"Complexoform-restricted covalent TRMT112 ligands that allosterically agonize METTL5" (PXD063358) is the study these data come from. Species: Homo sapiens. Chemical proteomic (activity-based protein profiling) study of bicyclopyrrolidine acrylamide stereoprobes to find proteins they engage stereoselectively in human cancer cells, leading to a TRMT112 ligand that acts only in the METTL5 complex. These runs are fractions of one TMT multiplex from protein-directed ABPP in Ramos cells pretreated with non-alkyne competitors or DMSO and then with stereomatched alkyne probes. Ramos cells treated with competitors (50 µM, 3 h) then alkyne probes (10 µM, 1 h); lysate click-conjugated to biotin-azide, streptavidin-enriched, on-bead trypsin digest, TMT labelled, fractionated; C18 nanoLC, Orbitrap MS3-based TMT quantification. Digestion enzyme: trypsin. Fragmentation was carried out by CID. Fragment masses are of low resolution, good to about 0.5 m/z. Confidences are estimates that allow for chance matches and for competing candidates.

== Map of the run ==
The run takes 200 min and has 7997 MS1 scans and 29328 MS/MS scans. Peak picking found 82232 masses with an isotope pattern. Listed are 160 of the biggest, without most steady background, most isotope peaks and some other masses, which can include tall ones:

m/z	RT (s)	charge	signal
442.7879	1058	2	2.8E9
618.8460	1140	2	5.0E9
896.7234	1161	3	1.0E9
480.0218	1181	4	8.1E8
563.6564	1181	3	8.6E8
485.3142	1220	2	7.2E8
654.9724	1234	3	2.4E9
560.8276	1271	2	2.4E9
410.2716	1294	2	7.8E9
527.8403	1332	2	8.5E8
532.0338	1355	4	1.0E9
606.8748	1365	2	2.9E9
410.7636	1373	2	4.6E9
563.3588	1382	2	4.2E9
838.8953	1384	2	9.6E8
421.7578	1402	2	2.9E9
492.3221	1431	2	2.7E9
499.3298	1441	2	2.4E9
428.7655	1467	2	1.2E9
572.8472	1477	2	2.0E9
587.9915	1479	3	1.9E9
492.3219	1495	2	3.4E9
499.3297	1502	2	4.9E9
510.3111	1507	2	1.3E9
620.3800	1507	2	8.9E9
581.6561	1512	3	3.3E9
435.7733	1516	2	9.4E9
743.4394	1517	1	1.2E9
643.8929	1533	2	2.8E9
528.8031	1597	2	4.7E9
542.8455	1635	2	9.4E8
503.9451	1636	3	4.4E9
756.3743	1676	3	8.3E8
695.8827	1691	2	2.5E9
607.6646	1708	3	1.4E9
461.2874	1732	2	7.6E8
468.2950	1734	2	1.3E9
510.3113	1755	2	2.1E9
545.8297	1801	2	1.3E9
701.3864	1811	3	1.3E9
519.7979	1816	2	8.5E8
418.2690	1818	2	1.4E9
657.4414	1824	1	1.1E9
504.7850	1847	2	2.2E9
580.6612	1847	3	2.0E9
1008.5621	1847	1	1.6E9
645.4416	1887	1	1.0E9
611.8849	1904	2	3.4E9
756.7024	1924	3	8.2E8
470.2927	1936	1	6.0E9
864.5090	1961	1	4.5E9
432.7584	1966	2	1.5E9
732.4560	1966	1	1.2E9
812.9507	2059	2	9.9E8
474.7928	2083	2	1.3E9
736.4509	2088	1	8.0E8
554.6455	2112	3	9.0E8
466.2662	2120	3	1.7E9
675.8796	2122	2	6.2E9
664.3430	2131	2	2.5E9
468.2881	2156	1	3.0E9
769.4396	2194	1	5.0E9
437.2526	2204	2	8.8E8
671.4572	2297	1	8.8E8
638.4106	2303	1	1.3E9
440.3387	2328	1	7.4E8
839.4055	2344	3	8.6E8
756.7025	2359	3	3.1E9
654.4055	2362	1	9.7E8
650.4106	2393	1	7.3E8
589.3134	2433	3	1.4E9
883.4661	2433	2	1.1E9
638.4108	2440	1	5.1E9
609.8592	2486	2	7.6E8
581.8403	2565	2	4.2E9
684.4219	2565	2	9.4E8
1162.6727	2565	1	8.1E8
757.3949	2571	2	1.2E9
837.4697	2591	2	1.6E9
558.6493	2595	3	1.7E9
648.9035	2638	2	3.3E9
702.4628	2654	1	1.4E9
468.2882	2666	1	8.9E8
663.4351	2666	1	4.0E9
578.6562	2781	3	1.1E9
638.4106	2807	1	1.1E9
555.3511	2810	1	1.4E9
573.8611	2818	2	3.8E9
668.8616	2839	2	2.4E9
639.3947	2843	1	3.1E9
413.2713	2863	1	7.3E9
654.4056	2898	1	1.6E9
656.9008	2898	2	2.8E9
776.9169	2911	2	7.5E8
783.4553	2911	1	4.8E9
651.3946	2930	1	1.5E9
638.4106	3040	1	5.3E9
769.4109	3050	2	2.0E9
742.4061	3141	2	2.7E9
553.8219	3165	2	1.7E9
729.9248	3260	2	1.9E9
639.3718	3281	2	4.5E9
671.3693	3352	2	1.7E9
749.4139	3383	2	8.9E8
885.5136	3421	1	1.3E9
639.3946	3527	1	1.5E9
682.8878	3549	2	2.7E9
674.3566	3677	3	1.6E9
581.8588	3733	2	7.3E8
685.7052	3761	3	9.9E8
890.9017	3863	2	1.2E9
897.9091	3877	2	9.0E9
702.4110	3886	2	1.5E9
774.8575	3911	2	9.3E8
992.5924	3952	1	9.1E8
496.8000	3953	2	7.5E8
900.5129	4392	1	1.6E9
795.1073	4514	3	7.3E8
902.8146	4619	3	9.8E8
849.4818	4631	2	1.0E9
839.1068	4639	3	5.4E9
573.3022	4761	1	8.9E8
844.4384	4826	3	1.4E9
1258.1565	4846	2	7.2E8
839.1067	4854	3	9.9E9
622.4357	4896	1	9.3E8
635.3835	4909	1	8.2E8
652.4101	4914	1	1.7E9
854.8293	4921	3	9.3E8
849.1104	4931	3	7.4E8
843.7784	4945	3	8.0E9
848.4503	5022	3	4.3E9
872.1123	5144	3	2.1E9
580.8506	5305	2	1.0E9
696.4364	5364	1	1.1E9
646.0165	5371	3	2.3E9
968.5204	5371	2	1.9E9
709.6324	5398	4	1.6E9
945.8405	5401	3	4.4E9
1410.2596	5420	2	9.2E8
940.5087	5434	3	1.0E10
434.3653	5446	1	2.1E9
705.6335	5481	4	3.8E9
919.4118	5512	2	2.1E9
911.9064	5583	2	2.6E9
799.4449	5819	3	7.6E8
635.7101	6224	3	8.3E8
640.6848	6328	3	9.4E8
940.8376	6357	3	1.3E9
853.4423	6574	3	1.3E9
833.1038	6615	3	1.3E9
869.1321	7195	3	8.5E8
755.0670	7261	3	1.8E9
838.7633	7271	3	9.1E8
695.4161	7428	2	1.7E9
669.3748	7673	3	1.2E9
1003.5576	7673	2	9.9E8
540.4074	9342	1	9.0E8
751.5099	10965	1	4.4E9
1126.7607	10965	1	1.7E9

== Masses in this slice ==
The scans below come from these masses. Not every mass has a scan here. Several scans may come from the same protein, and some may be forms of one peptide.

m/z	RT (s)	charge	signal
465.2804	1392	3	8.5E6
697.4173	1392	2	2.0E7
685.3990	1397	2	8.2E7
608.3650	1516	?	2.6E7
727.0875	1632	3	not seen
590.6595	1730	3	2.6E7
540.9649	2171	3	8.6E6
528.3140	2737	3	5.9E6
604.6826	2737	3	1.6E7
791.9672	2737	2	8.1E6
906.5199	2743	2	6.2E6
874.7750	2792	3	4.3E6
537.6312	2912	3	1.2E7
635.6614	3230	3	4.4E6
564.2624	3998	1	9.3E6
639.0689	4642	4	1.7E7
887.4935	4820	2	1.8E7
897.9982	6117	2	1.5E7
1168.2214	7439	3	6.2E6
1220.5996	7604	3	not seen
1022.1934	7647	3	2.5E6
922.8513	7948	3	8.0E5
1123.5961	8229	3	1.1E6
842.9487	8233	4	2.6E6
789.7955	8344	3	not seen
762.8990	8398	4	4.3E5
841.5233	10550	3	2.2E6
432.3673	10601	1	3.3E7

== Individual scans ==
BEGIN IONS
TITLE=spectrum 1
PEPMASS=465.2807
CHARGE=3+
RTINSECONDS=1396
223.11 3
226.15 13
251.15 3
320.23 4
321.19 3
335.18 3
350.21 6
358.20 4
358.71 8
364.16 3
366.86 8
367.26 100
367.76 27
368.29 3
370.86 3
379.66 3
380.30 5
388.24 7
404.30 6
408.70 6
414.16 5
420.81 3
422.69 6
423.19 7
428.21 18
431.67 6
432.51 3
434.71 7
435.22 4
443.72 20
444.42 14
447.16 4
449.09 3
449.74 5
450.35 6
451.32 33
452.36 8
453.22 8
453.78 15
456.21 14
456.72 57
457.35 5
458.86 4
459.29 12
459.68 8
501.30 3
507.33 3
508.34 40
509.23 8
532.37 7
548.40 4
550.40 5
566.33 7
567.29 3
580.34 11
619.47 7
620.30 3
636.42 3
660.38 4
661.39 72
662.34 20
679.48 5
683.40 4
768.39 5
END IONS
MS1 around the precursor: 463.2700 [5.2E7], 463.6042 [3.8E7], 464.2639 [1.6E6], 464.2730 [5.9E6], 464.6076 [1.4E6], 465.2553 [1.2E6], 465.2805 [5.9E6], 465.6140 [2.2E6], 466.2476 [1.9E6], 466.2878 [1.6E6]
Possible peptides: {"[TMTpro]-VQEPQGK[TMTpro]": "confident"}
Marked peaks: {"y1 +K[TMTpro]": 451.32, "y1++": 226.15, "y2 +G": 508.34, "y3 +Q": 636.42, "y4++ +P": 367.26, "b1 +[TMTpro]-V": 404.30, "b2 +Q": 532.37, "b3 +E": 661.39, "b5++ +PQ": 443.72, "parent-H2O+++": 459.29, "y1 isotope": 452.36, "y2 isotope": 509.23, "b3 isotope": 662.34}

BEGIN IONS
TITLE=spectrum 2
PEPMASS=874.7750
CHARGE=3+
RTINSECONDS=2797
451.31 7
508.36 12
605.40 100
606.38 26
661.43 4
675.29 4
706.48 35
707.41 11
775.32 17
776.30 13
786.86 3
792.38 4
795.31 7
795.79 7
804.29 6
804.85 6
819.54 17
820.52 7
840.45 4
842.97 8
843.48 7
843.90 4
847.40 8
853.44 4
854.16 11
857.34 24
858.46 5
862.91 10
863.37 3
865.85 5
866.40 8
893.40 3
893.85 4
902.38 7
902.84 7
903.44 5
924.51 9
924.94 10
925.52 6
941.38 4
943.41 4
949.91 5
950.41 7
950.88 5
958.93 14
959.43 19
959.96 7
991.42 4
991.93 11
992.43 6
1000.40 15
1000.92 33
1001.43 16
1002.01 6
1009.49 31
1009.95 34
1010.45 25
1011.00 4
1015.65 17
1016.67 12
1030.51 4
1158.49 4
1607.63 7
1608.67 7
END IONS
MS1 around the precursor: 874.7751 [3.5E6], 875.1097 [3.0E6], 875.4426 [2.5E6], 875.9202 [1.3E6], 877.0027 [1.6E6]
Possible peptides: {"SRWDETPASQM[Oxidation]GGSTPVLTPGK[TMTpro]": "probable"}
Marked peaks: {"y1 +K[TMTpro]": 451.31, "y2 +G": 508.36, "y3 +P": 605.40, "y4 +T": 706.48, "y5 +L": 819.54, "y7 +PV": 1015.65, "y14++": 840.45, "y16++ +PA": 924.94, "b6": 775.32, "b8 +PA": 943.41, "b9 +S": 1030.51, "b10 +Q": 1158.49, "b15": 1607.63, "b15++": 804.29, "b17++ +PV": 902.38, "b18++ +L": 959.43, "b19++ +T": 1009.95, "b15-H2O++": 795.31, "b17-H2O++": 893.40, "b18-H2O++": 949.91, "b19-H2O++": 1000.40, "y3 isotope": 606.38, "y4 isotope": 707.41, "y5 isotope": 820.52, "y7 isotope": 1016.67, "b15 isotope": 1608.67}

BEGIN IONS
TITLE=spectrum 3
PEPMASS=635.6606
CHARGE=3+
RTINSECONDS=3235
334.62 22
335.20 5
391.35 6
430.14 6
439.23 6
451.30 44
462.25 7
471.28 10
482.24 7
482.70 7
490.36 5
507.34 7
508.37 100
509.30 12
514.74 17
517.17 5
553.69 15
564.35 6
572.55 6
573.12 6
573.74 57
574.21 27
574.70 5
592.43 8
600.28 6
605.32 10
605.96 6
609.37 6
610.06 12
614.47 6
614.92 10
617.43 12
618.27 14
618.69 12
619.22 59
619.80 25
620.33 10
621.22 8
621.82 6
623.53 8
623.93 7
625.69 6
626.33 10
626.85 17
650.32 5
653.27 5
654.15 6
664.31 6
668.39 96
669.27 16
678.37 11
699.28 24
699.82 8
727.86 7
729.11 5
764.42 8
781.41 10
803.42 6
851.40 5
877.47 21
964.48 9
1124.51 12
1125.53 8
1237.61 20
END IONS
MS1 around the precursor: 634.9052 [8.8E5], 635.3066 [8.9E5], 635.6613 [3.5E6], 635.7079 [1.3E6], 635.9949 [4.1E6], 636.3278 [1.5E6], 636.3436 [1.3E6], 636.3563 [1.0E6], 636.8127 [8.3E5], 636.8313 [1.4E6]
Possible peptides: {"[TMTpro]-ADGDTLSC[Carbamidomethyl]IC[Carbamidomethyl]GK[TMTpro]": "confident"}
Marked peaks: {"y1 +K[TMTpro]": 451.30, "y2 +G": 508.37, "y3 +C[Carbamidomethyl]": 668.39, "y3++": 334.62, "y4 +I": 781.41, "y4++": 391.35, "y5++ +C[Carbamidomethyl]": 471.28, "y6++ +S": 514.74, "y8++ +TL": 621.82, "b6": 877.47, "b6++": 439.23, "b7 +S": 964.48, "b7++": 482.70, "b8 +C[Carbamidomethyl]": 1124.51, "b9 +I": 1237.61, "b9++": 619.22, "b10++ +C[Carbamidomethyl]": 699.28, "b11++ +G": 727.86, "y2-H2O": 490.36, "y3-H2O": 650.32, "b8-H2O++": 553.69, "y2 isotope": 509.30, "y3 isotope": 669.27, "b8 isotope": 1125.53}

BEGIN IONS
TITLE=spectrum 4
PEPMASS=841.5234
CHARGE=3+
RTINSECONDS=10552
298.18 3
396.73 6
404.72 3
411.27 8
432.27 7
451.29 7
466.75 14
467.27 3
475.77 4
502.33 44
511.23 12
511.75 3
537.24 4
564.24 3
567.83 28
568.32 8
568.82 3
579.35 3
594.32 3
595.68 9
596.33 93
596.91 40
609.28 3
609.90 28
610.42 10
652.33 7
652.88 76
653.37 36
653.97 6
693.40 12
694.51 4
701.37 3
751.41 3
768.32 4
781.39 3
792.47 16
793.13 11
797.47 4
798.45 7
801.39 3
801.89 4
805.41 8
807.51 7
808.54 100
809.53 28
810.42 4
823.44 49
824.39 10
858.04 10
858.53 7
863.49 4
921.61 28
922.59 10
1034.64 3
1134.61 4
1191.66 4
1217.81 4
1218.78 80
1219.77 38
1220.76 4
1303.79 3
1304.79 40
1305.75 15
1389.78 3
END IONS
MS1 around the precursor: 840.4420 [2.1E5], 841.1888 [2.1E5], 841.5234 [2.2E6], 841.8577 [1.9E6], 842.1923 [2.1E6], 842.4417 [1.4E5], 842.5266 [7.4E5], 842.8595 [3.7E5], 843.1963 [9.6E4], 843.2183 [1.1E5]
Possible peptides: {"[TMTpro]-AFAVVASALGIPSLLPFLK[TMTpro]": "confident"}
Marked peaks: {"y1 +K[TMTpro]": 451.29, "y4 +PFL": 808.54, "y4++": 404.72, "y5 +L": 921.61, "y6 +L": 1034.64, "y8 +PS": 1218.78, "y8++": 609.90, "y11++ +LGI": 751.41, "b3 +[TMTpro]-AFA": 594.32, "b4 +V": 693.40, "b5 +V": 792.47, "b6 +A": 863.49, "b8++ +SA": 511.23, "b9 +L": 1134.61, "b9++": 567.83, "b10 +G": 1191.66, "b10++": 596.33, "b11 +I": 1304.79, "b11++": 652.88, "b12++ +P": 701.37, "b14++ +SL": 801.39, "b15++ +L": 858.04, "y4 isotope": 809.53, "y8 isotope": 1219.77, "b11 isotope": 1305.75}

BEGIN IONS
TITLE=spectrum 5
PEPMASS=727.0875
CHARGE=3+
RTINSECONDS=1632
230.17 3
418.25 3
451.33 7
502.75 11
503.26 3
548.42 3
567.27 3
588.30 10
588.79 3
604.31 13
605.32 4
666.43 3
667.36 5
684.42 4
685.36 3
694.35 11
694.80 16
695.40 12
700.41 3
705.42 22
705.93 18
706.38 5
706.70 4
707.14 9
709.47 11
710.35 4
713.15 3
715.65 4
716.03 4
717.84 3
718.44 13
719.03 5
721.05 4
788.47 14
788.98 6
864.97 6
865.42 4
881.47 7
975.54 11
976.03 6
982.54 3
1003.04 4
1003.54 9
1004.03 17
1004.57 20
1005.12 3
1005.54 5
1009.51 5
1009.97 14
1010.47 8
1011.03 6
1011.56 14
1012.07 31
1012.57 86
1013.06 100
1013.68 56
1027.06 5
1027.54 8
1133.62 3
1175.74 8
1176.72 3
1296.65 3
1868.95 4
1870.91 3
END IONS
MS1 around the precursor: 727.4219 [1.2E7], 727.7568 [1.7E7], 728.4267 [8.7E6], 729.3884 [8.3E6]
Possible peptides: {"[TMTpro]-IADREDEYK[TMTpro]K[TMTpro]": "probable"}
Marked peaks: {"y1 +K[TMTpro]": 451.33, "y4 +EYK[TMTpro]": 1175.74, "y7++ +RED": 788.47, "y9++ +AD": 881.47, "b1 +[TMTpro]-I": 418.25, "b3 +AD": 604.31, "b6 +RED": 1004.57, "b6++": 502.75, "b7 +E": 1133.62, "b7++": 567.27, "b8 +Y": 1296.65, "b9++ +K[TMTpro]": 864.97, "y9+++ or y4++": 588.30, "b3 isotope": 605.32, "y4 isotope": 1176.72}

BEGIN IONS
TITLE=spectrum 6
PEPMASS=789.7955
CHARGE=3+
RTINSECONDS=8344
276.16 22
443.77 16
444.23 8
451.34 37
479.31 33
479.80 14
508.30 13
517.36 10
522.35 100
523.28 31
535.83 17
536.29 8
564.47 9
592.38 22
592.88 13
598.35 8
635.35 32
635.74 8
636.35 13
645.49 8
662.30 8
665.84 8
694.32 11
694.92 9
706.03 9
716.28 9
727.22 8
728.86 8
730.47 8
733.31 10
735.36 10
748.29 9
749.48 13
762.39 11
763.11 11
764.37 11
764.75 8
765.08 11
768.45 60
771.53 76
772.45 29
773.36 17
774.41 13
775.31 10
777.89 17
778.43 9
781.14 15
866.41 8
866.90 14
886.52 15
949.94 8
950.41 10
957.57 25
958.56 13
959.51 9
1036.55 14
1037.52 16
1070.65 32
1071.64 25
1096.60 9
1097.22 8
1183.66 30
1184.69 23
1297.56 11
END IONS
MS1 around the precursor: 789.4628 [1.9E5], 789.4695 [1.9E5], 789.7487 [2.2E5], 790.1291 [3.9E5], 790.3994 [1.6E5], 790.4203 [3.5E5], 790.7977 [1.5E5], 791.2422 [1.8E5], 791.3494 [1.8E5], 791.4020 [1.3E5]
Possible peptides: {"[TMTpro]-IVQQIAILM[Oxidation]GC[Carbamidomethyl]AILPHLR isolated at M+1": "confident"}
Marked peaks: {"y4": 522.35, "y5 +L": 635.35, "y9": 1036.55, "y10++ +M[Oxidation]": 592.38, "b2 +[TMTpro]-IV": 517.36, "b3 +Q": 645.49, "b5 +QI": 886.52, "b6 +A": 957.57, "b6++": 479.31, "b7 +I": 1070.65, "b9++ +LM[Oxidation]": 665.84, "b10++ +G": 694.32, "b13++ +C[Carbamidomethyl]AI": 866.41, "b17++": 1096.60, "y6-H2O": 730.47, "y10 or b8": 1183.66, "y4 isotope": 523.28, "b6 isotope": 958.56, "b7 isotope": 1071.64}

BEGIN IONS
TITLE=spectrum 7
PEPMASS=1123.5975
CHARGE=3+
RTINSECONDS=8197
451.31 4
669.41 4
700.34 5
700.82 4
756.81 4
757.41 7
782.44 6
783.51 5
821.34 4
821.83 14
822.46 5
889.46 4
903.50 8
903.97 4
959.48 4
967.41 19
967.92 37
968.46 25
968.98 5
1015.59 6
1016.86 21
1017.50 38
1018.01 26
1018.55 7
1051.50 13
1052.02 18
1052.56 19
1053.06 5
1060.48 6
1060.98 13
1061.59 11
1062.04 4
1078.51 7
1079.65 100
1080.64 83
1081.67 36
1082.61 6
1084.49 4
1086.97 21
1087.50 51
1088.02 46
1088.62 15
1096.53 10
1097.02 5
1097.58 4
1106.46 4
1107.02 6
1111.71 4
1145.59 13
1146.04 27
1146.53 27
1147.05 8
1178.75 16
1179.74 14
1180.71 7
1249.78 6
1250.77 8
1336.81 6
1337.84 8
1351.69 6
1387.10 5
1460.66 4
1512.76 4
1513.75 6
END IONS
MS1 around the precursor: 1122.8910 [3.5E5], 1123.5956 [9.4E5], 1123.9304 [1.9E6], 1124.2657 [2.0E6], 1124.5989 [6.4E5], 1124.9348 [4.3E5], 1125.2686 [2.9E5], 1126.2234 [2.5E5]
Possible peptides: {"[TMTpro]-VDIDDHTDLAIEYEVSAVPTVLAM[Oxidation]K[TMTpro]": "probable"}
Marked peaks: {"y1 +K[TMTpro]": 451.31, "y3 +AM[Oxidation]": 669.41, "y4 +L": 782.44, "y7 +PTV": 1079.65, "y8 +V": 1178.75, "y9 +A": 1249.78, "y10 +S": 1336.81, "b10++": 700.34, "b11 +I": 1512.76, "b12++ +E": 821.83, "b14++ +YE": 967.92, "b15++ +V": 1017.50, "b16++ +S": 1060.98, "b17++ +A": 1096.53, "b18++ +V": 1146.04, "y7-H2O": 1061.59, "b16-H2O++": 1051.50, "b17-H2O++": 1086.97, "y7 isotope": 1080.64, "y8 isotope": 1179.74}

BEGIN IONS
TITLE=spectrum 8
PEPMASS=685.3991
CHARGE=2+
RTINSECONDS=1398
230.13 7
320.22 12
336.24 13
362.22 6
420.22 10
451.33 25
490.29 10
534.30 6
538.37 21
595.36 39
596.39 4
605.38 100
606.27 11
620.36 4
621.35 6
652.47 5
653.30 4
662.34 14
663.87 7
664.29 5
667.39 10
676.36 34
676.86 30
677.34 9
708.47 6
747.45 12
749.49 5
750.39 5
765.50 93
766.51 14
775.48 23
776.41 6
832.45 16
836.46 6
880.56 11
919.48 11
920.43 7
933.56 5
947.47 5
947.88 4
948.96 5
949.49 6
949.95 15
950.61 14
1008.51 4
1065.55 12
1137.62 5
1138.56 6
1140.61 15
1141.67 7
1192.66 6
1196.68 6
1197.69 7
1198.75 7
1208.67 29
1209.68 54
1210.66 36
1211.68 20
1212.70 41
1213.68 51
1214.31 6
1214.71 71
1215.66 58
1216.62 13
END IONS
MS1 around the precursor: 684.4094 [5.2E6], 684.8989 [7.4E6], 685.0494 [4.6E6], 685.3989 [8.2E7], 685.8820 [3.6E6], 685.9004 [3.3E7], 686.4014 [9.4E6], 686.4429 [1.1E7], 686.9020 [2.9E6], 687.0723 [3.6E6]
Possible peptides: {"[TMTpro]-GQDGIGSK[TMTpro]": "confident"}
Marked peaks: {"y1 +K[TMTpro]": 451.33, "y2 +S": 538.37, "y3 +G": 595.36, "y4 +I": 708.47, "y5 +G": 765.50, "y6 +D": 880.56, "y7 +Q": 1008.51, "b1 +[TMTpro]-G": 362.22, "b2 +Q": 490.29, "b3 +D": 605.38, "b4 +G": 662.34, "b5 +I": 775.48, "b6 +G": 832.45, "b7 +S": 919.48, "y5-H2O or a5": 747.45, "parent-H2O++": 676.36, "y3 isotope": 596.39, "b3 isotope": 606.27, "y5 isotope": 766.51, "b5 isotope": 776.41, "b7 isotope": 920.43}

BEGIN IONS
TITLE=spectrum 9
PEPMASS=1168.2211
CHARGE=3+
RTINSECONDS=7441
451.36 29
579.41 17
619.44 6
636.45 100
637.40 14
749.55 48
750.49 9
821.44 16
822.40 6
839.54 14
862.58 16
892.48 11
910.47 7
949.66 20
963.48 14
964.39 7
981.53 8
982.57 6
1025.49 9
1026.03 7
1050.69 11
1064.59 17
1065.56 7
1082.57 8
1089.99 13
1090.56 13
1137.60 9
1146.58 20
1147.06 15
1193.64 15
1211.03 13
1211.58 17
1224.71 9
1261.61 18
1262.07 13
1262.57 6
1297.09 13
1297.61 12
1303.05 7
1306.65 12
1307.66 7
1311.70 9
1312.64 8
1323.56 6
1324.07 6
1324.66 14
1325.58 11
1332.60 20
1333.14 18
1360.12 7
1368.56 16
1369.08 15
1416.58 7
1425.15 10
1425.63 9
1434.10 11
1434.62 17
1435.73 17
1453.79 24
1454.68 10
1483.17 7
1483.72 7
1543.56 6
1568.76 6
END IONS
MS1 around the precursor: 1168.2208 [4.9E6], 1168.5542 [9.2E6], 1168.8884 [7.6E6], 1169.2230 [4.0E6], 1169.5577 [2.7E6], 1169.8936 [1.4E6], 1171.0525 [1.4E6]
Possible peptides: {"FAGYVTSIAATELEDDDDDYSSSTSLLGQK[TMTpro]": "confident"}
Marked peaks: {"y1 +K[TMTpro]": 451.36, "y2 +Q": 579.41, "y3 +G": 636.45, "y4 +L": 749.55, "y5 +L": 862.58, "y6 +S": 949.66, "y7 +T": 1050.69, "y9 +SS": 1224.71, "y10 +S": 1311.70, "y16++": 1025.49, "y17++ +E": 1089.99, "y18++ +L": 1146.58, "y19++ +E": 1211.03, "y20++ +T": 1261.61, "y21++ +A": 1297.09, "y22++ +A": 1332.60, "y25++ +TSI": 1483.17, "b8": 839.54, "b9 +A": 910.47, "b10 +A": 981.53, "b11 +T": 1082.57, "b13 +EL": 1324.66, "b14 +E": 1453.79, "b15 +D": 1568.76, "b27++": 1434.10, "y3-NH3": 619.44, "y22-H2O++": 1323.56, "b8-H2O": 821.44, "b9-H2O": 892.48, "b10-H2O": 963.48, "b11-H2O": 1064.59, "b12-H2O": 1193.64, "b13-H2O": 1306.65, "b27-H2O++": 1425.15, "y8 or y18-H2O++": 1137.60, "y3 isotope": 637.40, "y4 isotope": 750.49, "b8-H2O isotope": 822.40, "b10-H2O isotope": 964.39, "b10 isotope": 982.57, "b11-H2O isotope": 1065.56, "b13-H2O isotope": 1307.66, "y10 isotope": 1312.64, "b13 isotope": 1325.58, "b14 isotope": 1454.68}

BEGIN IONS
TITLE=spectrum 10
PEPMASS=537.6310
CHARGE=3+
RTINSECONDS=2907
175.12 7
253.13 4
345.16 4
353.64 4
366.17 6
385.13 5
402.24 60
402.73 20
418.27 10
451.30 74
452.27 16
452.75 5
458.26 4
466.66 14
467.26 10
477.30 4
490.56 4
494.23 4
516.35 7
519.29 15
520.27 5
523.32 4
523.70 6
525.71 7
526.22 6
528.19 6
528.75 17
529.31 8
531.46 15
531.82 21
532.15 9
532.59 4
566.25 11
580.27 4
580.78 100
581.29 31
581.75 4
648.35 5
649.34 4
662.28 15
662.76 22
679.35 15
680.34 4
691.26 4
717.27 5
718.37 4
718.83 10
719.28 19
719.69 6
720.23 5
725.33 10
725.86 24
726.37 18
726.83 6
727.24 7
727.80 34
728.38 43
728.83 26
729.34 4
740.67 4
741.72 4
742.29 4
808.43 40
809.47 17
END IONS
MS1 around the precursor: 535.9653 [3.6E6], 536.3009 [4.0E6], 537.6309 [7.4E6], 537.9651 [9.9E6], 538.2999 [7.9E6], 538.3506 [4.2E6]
Possible peptides: {"[TMTpro]-IRNDELDYLR": "confident"}
Marked peaks: {"y1 +R": 175.12, "y3 +YL": 451.30, "y4 +D": 566.25, "y5 +L": 679.35, "y6 +E": 808.43, "y8++ +ND": 519.29, "b1 +[TMTpro]-I": 418.27, "b4++ +RND": 402.24, "b5++ +E": 466.66, "b6++ +L": 523.32, "b7++ +D": 580.78, "b8++ +Y": 662.76, "b9++ +L": 719.28, "parent-H2O+++": 531.82, "y3 isotope": 452.27, "y5 isotope": 680.34, "y6 isotope": 809.47}

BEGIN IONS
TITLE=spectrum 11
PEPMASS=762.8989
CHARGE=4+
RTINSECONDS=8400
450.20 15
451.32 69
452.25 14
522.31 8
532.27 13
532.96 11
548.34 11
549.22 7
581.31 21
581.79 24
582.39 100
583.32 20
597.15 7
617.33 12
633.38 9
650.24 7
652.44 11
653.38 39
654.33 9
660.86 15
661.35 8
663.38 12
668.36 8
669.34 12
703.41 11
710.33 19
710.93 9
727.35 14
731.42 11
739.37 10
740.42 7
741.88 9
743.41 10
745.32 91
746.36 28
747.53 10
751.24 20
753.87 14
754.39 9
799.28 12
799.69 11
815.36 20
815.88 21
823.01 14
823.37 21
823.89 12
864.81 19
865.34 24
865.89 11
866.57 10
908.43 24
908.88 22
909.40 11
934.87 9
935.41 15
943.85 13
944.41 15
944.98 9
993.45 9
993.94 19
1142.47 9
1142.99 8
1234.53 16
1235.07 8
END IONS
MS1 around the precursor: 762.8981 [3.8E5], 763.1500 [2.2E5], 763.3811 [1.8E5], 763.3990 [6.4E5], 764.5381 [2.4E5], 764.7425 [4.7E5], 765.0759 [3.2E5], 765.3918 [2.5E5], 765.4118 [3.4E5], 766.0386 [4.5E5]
Possible peptides: {"VDIDDHTDLAIEYEVSAVPTVLAMK[TMTpro]": "confident"}
Marked peaks: {"y1 +K[TMTpro]": 451.32, "y2 +M": 582.39, "y3 +A": 653.38, "b10++": 548.34, "b12++ +IE": 669.34, "b14++ +YE": 815.36, "b15++ +V": 864.81, "b16++ +S": 908.43, "b17++ +A": 943.85, "b18++ +V": 993.45, "y1 isotope": 452.25, "y2 isotope": 583.32, "y3 isotope": 654.33}

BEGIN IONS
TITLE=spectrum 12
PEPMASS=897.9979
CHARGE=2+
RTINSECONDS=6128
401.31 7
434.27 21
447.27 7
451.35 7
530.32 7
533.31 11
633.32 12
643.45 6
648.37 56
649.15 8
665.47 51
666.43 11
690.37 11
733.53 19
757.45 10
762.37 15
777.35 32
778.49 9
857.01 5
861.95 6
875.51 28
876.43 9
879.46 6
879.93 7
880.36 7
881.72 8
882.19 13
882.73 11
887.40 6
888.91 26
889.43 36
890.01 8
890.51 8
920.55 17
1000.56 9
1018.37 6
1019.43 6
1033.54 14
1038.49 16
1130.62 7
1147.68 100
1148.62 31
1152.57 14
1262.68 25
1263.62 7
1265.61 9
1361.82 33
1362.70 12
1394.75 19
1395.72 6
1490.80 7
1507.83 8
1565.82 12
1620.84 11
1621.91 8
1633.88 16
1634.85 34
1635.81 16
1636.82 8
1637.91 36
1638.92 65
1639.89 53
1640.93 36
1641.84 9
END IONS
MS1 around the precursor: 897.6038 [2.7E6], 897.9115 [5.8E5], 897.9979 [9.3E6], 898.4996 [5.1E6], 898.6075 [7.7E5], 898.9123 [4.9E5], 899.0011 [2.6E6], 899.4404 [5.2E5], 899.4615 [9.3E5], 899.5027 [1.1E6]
Possible peptides: {"[TMTpro]-EVDNLYNIEILR": "confident"}
Marked peaks: {"y3 +ILR": 401.31, "y4 +E": 530.32, "y5 +I": 643.45, "y6 +N": 757.45, "y7 +Y": 920.55, "y8 +L": 1033.54, "y9 +N": 1147.68, "y10 +D": 1262.68, "y11 +V": 1361.82, "b1 +[TMTpro]-E": 434.27, "b2 +V": 533.31, "b3 +D": 648.37, "b4 +N": 762.37, "b5 +L": 875.51, "b6 +Y": 1038.49, "b7 +N": 1152.57, "b8 +I": 1265.61, "b9 +E": 1394.75, "b10 +I": 1507.83, "b11 +L": 1620.84, "y9-NH3": 1130.62, "b10-NH3": 1490.80, "parent-H2O++": 889.43, "b5 isotope": 876.43, "y9 isotope": 1148.62, "y10 isotope": 1263.62, "y11 isotope": 1362.70, "b9 isotope": 1395.72, "b11 isotope": 1621.91}

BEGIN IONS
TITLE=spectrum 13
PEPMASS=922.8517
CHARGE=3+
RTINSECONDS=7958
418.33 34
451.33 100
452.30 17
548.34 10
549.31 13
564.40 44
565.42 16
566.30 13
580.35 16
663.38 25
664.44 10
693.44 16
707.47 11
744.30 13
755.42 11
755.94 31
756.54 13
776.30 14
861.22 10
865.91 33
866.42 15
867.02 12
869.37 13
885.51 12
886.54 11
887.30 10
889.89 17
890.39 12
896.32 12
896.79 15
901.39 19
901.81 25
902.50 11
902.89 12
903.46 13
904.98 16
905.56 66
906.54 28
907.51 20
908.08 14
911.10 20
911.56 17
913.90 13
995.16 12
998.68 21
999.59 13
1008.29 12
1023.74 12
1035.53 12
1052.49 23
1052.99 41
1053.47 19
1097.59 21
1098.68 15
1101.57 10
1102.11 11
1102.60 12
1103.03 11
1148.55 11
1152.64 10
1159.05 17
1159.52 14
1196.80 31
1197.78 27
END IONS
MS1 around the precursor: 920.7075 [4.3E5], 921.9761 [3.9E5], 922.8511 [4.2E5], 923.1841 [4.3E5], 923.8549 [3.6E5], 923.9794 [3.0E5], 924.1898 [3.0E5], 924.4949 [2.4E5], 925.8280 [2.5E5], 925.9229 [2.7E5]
Possible peptides: {"[TMTpro]-IPEQIIVVDSSM[Oxidation]VENEVIK[TMTpro]": "confident"}
Marked peaks: {"y1 +K[TMTpro]": 451.33, "y2 +I": 564.40, "y3 +V": 663.38, "y5 +NE": 906.54, "y6 +E": 1035.53, "b1 +[TMTpro]-I": 418.33, "b5": 885.51, "b6 +I": 998.68, "b8 +VV": 1196.80, "b13++": 866.42, "b16++ +ENE": 1052.99, "b17++ +V": 1102.11, "b4-NH3": 755.42, "y1 isotope": 452.30, "y2 isotope": 565.42, "y3 isotope": 664.44, "y5 isotope": 907.51, "b6 isotope": 999.59, "b8 isotope": 1197.78}

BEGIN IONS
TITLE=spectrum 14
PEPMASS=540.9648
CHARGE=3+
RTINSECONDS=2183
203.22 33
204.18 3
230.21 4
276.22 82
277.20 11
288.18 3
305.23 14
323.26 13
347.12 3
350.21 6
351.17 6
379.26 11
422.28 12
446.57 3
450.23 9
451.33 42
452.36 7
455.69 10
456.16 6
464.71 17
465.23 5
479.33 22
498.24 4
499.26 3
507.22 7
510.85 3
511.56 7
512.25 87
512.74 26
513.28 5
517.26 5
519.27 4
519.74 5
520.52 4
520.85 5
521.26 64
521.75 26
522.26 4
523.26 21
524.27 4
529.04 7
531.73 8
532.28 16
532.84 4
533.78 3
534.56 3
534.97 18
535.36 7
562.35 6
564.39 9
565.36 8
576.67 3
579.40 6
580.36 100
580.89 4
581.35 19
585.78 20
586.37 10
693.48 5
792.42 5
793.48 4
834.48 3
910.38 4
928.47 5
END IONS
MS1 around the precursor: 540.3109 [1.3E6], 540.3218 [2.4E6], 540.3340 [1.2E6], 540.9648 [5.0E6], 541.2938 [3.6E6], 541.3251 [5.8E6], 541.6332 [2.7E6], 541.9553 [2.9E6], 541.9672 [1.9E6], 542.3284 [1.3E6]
Possible peptides: {"[TMTpro]-M[Oxidation]VM[Oxidation]ETIEK[TMTpro]": "confident"}
Marked peaks: {"y1 +K[TMTpro]": 451.33, "y2 +E": 580.36, "y3 +I": 693.48, "b2++ +[TMTpro]-M[Oxidation]V": 276.22, "b5 +M[Oxidation]ET": 928.47, "b5++": 464.71, "b6++ +I": 521.26, "y2-H2O": 562.35, "b5-H2O++": 455.69, "b6-H2O++": 512.25, "a2": 523.26, "b7++ or y7++": 585.78, "parent-H2O+++": 534.97}

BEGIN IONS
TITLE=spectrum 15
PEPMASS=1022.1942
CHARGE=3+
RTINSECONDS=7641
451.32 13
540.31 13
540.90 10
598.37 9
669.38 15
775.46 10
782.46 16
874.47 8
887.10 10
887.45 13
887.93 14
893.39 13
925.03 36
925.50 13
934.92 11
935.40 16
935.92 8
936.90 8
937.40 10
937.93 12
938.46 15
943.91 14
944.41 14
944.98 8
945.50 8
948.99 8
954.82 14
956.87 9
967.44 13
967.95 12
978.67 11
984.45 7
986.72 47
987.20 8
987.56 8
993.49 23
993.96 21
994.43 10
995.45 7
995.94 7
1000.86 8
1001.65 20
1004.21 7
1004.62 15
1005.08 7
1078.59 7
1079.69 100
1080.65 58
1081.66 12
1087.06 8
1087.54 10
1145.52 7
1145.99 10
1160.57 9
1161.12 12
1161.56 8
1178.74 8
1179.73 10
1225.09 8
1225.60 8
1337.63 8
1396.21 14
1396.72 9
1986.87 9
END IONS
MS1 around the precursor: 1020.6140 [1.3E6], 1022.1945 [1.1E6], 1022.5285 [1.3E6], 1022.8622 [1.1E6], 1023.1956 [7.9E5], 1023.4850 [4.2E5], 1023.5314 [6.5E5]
Against scan 7, this peptide measures about 304.21 Da lighter. Shared peaks include that scan's y1, y4, y7 and y8. Moved by the same mass, divided by the ion's charge: scan 7's b17++ to 944.41, b18++ to 993.49.
Possible peptides: {"VDIDDHTDLAIEYEVSAVPTVLAM[Oxidation]K[TMTpro]": "probable"}
Marked peaks: {"y1 +K[TMTpro]": 451.32, "y2 +M[Oxidation]": 598.37, "y4 +LA": 782.46, "y7 +PTV": 1079.69, "y8 +V": 1178.74, "b12": 1337.63, "b17++": 944.41, "b18++ +V": 993.49, "b8-H2O": 893.39, "b17-H2O++": 934.92, "b18-H2O++": 984.45, "b23-H2O++": 1225.09, "b5-H2O or y7++": 540.31, "y3 or b12++": 669.38, "y7 isotope": 1080.65}

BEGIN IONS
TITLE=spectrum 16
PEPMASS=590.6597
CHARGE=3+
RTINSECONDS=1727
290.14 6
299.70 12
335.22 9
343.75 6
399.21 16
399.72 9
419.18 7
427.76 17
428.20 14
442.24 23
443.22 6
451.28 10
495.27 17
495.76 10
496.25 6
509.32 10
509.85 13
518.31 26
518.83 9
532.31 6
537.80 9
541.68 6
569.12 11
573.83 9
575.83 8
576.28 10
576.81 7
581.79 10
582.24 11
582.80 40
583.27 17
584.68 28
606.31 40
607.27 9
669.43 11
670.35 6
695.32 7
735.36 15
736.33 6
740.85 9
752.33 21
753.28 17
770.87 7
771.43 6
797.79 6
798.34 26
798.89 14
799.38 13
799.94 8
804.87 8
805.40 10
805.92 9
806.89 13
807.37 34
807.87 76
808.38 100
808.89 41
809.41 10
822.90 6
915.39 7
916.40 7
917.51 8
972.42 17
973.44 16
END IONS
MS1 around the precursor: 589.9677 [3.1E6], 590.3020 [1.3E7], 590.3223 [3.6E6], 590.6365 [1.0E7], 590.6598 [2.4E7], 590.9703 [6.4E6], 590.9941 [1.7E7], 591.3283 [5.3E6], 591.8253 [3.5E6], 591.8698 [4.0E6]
Possible peptides: {"[TMTpro]-WDETPK[TMTpro]TER": "probable"}
Marked peaks: {"y6++": 518.31, "y7++ +E": 582.80, "b2 +[TMTpro]-WD": 606.31, "b3 +E": 735.36, "b8++": 798.34, "y5-NH3": 917.51, "b5-H2O": 915.39, "parent-H2O+++": 584.68, "b2 isotope": 607.27, "b3 isotope": 736.33}

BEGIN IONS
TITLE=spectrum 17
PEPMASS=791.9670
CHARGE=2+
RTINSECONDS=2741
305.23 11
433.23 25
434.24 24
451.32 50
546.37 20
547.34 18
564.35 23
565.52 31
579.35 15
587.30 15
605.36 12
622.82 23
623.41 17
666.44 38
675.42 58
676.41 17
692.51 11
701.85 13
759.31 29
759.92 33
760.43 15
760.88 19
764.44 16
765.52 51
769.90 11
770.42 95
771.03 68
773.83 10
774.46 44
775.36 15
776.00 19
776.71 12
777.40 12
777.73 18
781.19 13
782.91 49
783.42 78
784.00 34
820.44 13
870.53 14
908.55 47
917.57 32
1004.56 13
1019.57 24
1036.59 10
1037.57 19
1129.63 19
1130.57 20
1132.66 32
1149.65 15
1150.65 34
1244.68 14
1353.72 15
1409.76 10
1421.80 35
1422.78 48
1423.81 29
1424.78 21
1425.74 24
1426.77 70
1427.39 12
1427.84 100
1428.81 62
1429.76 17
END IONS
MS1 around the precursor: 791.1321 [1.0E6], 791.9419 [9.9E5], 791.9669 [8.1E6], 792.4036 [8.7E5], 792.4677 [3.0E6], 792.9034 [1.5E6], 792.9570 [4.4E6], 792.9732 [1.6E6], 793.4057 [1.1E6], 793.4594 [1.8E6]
Possible peptides: {"[TMTpro]-QLELESQK[TMTpro]": "probable"}
Marked peaks: {"y1 +K[TMTpro]": 451.32, "y2 +Q": 579.35, "y3 +S": 666.44, "y5 +LE": 908.55, "y6 +E": 1037.57, "y7 +L": 1150.65, "b1 +[TMTpro]-Q": 433.23, "b2 +L": 546.37, "b3 +E": 675.42, "b5 +LE": 917.57, "b6 +S": 1004.56, "b7 +Q": 1132.66, "y6-H2O": 1019.57, "parent-H2O++": 782.91, "b3 isotope": 676.41}

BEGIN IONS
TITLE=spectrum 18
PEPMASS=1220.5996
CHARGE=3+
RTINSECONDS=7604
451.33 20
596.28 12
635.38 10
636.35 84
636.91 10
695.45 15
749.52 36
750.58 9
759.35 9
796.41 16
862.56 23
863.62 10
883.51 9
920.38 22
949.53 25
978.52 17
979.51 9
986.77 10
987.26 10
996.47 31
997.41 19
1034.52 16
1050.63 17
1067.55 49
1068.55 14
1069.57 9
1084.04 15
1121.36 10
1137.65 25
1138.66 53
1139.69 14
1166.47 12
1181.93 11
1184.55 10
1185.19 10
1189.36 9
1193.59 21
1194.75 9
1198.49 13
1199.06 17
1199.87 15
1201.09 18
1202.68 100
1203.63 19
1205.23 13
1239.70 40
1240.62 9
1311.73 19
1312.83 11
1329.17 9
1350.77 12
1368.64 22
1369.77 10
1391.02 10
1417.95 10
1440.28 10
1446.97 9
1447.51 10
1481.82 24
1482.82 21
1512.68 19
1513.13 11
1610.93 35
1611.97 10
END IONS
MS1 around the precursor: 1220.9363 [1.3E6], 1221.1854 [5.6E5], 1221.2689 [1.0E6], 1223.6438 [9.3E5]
Compared with scan 9, the neutral mass is about 157.14 Da heavier. The peaks in common include that scan's y1, y3, y4, y5, y6, y7 and y10. Moved by the same mass: scan 9's b8 to 996.47 (b7 here), b9 to 1067.55 (b8 here), b10 to 1138.66 (b9 here), b11 to 1239.70 (b10 here), b13 to 1481.82 (b12 here).
Possible peptides: {"[TMTpro]-AGYVTSIAATELEDDDDDYSSSTSLLGQK[TMTpro]": "confident"}
Marked peaks: {"y1 +K[TMTpro]": 451.33, "y3 +GQ": 636.35, "y4 +L": 749.52, "y5 +L": 862.56, "y6 +S": 949.53, "y7 +T": 1050.63, "y8 +S": 1137.65, "y10 +SS": 1311.73, "b3 +[TMTpro]-AGY": 596.28, "b4 +V": 695.45, "b5 +T": 796.41, "b6 +S": 883.51, "b7 +I": 996.47, "b8 +A": 1067.55, "b9 +A": 1138.66, "b10 +T": 1239.70, "b11 +E": 1368.64, "b12 +L": 1481.82, "b13 +E": 1610.93, "b26++": 1512.68, "b11-H2O": 1350.77, "b7-H2O or b16++": 978.52, "y4 isotope": 750.58, "b7 isotope": 997.41, "b8 isotope": 1068.55, "b9 isotope": 1139.69, "b10 isotope": 1240.62, "y10 isotope": 1312.83, "b11 isotope": 1369.77, "b12 isotope": 1482.82, "b13 isotope": 1611.97}

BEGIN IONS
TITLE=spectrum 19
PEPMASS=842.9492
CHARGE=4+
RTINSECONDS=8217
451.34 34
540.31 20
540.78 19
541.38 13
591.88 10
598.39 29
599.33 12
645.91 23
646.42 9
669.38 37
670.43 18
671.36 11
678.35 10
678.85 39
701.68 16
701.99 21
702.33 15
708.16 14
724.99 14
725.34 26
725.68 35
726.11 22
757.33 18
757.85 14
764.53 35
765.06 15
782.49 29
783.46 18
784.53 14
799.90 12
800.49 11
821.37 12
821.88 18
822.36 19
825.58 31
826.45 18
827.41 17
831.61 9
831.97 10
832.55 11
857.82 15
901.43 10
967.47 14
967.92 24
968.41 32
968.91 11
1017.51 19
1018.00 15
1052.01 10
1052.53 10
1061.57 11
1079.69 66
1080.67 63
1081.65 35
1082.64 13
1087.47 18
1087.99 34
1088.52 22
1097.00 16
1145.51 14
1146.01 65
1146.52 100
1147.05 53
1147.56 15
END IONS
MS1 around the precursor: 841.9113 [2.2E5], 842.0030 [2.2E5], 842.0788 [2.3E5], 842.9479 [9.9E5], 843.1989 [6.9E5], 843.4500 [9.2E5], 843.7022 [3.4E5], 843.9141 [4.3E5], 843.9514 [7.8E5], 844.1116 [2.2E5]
The same neutral mass as scan 7, at another charge and at about the same time. Recurring here: scan 7's b12++, b14++, b18++, y1, y3, y4 and y7.
Possible peptides: {"[TMTpro]-VDIDDHTDLAIEYEVSAVPTVLAM[Oxidation]K[TMTpro]": "probable"}
Marked peaks: {"y1 +K[TMTpro]": 451.34, "y2 +M[Oxidation]": 598.39, "y3 +A": 669.38, "y4 +L": 782.49, "y7 +PTV": 1079.69, "b12++": 821.37, "b14++ +YE": 967.47, "b18++": 1146.01, "y4-H2O": 764.53, "y2 isotope": 599.33, "y3 isotope": 670.43, "y4 isotope": 783.46}

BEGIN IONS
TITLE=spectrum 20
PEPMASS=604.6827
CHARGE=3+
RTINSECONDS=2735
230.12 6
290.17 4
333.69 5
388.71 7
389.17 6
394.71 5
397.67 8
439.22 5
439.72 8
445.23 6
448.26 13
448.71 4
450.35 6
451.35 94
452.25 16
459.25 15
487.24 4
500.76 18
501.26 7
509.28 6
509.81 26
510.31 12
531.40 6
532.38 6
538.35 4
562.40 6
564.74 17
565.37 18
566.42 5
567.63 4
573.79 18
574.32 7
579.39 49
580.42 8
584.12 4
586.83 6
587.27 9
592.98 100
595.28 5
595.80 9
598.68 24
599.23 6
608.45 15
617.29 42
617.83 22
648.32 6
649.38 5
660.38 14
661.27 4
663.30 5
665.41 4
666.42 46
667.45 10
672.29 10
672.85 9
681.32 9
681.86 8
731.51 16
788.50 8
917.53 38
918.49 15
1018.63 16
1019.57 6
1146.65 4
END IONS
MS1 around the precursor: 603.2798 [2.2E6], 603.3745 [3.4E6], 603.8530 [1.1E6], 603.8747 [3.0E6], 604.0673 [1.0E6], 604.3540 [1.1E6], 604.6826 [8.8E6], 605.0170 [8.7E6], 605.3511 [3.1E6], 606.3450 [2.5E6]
Possible peptides: {"[TMTpro]-LIEAGETQSQK[TMTpro]": "confident"}
Marked peaks: {"y1 +K[TMTpro]": 451.35, "y2 +Q": 579.39, "y2++": 290.17, "y3 +S": 666.42, "y3++": 333.69, "y5++ +TQ": 448.26, "b2 +[TMTpro]-LI": 531.40, "b3 +E": 660.38, "b4 +A": 731.51, "b5 +G": 788.50, "b5++": 394.71, "b6 +E": 917.53, "b6++": 459.25, "b7 +T": 1018.63, "b7++": 509.81, "b8 +Q": 1146.65, "b8++": 573.79, "b9++ +S": 617.29, "b10++ +Q": 681.32, "y2-NH3": 562.40, "y3-H2O": 648.32, "y5-H2O++": 439.22, "y7-H2O++": 532.38, "b6-H2O++": 450.35, "b7-H2O++": 500.76, "b8-H2O++": 564.74, "b9-H2O++": 608.45, "b10-H2O++": 672.29, "parent-H2O+++": 598.68, "y1 isotope": 452.25, "y2 isotope": 580.42, "b3 isotope": 661.27, "y3 isotope": 667.45, "b6 isotope": 918.49, "b7 isotope": 1019.57}

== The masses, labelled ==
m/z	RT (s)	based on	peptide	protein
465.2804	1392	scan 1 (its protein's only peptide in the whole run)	[TMTpro]-VQEPQGK[TMTpro]	VKORC1 (rests on one peptide)
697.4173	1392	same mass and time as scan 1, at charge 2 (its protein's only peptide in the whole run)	[TMTpro]-VQEPQGK[TMTpro]	VKORC1 (rests on one peptide)
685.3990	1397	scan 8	[TMTpro]-GQDGIGSK[TMTpro]	PARP1
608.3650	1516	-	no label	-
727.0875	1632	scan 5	[TMTpro]-IADREDEYK[TMTpro]K[TMTpro]	SF3B1
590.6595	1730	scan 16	[TMTpro]-WDETPK[TMTpro]TER	SF3B1
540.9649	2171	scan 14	[TMTpro]-M[Oxidation]VM[Oxidation]ETIEK[TMTpro]	SF3B1
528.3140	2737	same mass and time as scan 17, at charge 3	[TMTpro]-QLELESQK[TMTpro]	TBC1D31
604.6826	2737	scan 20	[TMTpro]-LIEAGETQSQK[TMTpro]	TBC1D31
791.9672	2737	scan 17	[TMTpro]-QLELESQK[TMTpro]	TBC1D31
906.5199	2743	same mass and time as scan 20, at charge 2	[TMTpro]-LIEAGETQSQK[TMTpro]	TBC1D31
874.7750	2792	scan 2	SRWDETPASQM[Oxidation]GGSTPVLTPGK[TMTpro]	SF3B1
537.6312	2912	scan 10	[TMTpro]-IRNDELDYLR	TBC1D31
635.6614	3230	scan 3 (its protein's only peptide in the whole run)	[TMTpro]-ADGDTLSC[Carbamidomethyl]IC[Carbamidomethyl]GK[TMTpro]	ITPRIP (rests on one peptide)
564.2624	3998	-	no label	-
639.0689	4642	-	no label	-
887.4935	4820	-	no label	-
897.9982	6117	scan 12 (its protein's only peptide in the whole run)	[TMTpro]-EVDNLYNIEILR	CDCA8 (rests on one peptide)
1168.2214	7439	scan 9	FAGYVTSIAATELEDDDDDYSSSTSLLGQK[TMTpro]	SF3B1
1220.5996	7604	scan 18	[TMTpro]-AGYVTSIAATELEDDDDDYSSSTSLLGQK[TMTpro]	SF3B1
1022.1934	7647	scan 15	VDIDDHTDLAIEYEVSAVPTVLAM[Oxidation]K[TMTpro]	TXN2
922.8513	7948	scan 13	[TMTpro]-IPEQIIVVDSSM[Oxidation]VENEVIK[TMTpro]	GTF3C1
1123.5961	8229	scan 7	[TMTpro]-VDIDDHTDLAIEYEVSAVPTVLAM[Oxidation]K[TMTpro]	TXN2
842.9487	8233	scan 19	[TMTpro]-VDIDDHTDLAIEYEVSAVPTVLAM[Oxidation]K[TMTpro]	TXN2
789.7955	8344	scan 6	[TMTpro]-IVQQIAILM[Oxidation]GC[Carbamidomethyl]AILPHLR isolated at M+1	SF3B1
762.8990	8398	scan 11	VDIDDHTDLAIEYEVSAVPTVLAMK[TMTpro]	TXN2
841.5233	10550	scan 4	[TMTpro]-AFAVVASALGIPSLLPFLK[TMTpro]	SF3B1
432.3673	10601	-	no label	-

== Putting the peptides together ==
- Scans 2, 4, 5, 6, 9, 14, 16 and 18: 8 peptides of Splicing factor 3B subunit 1 (SF3B1, O75533). These scans cover residues 51-80, 112-121, 293-301, 336-357, 631-649, 667-684 and 867-874 of its 1304 residues.
- Scans 10, 17 and 20: 3 peptides of TBC1 domain family member 31 (TBC1D31, Q96DN5). These scans cover residues 695-704, 821-828 and 867-877 of its 1066 residues.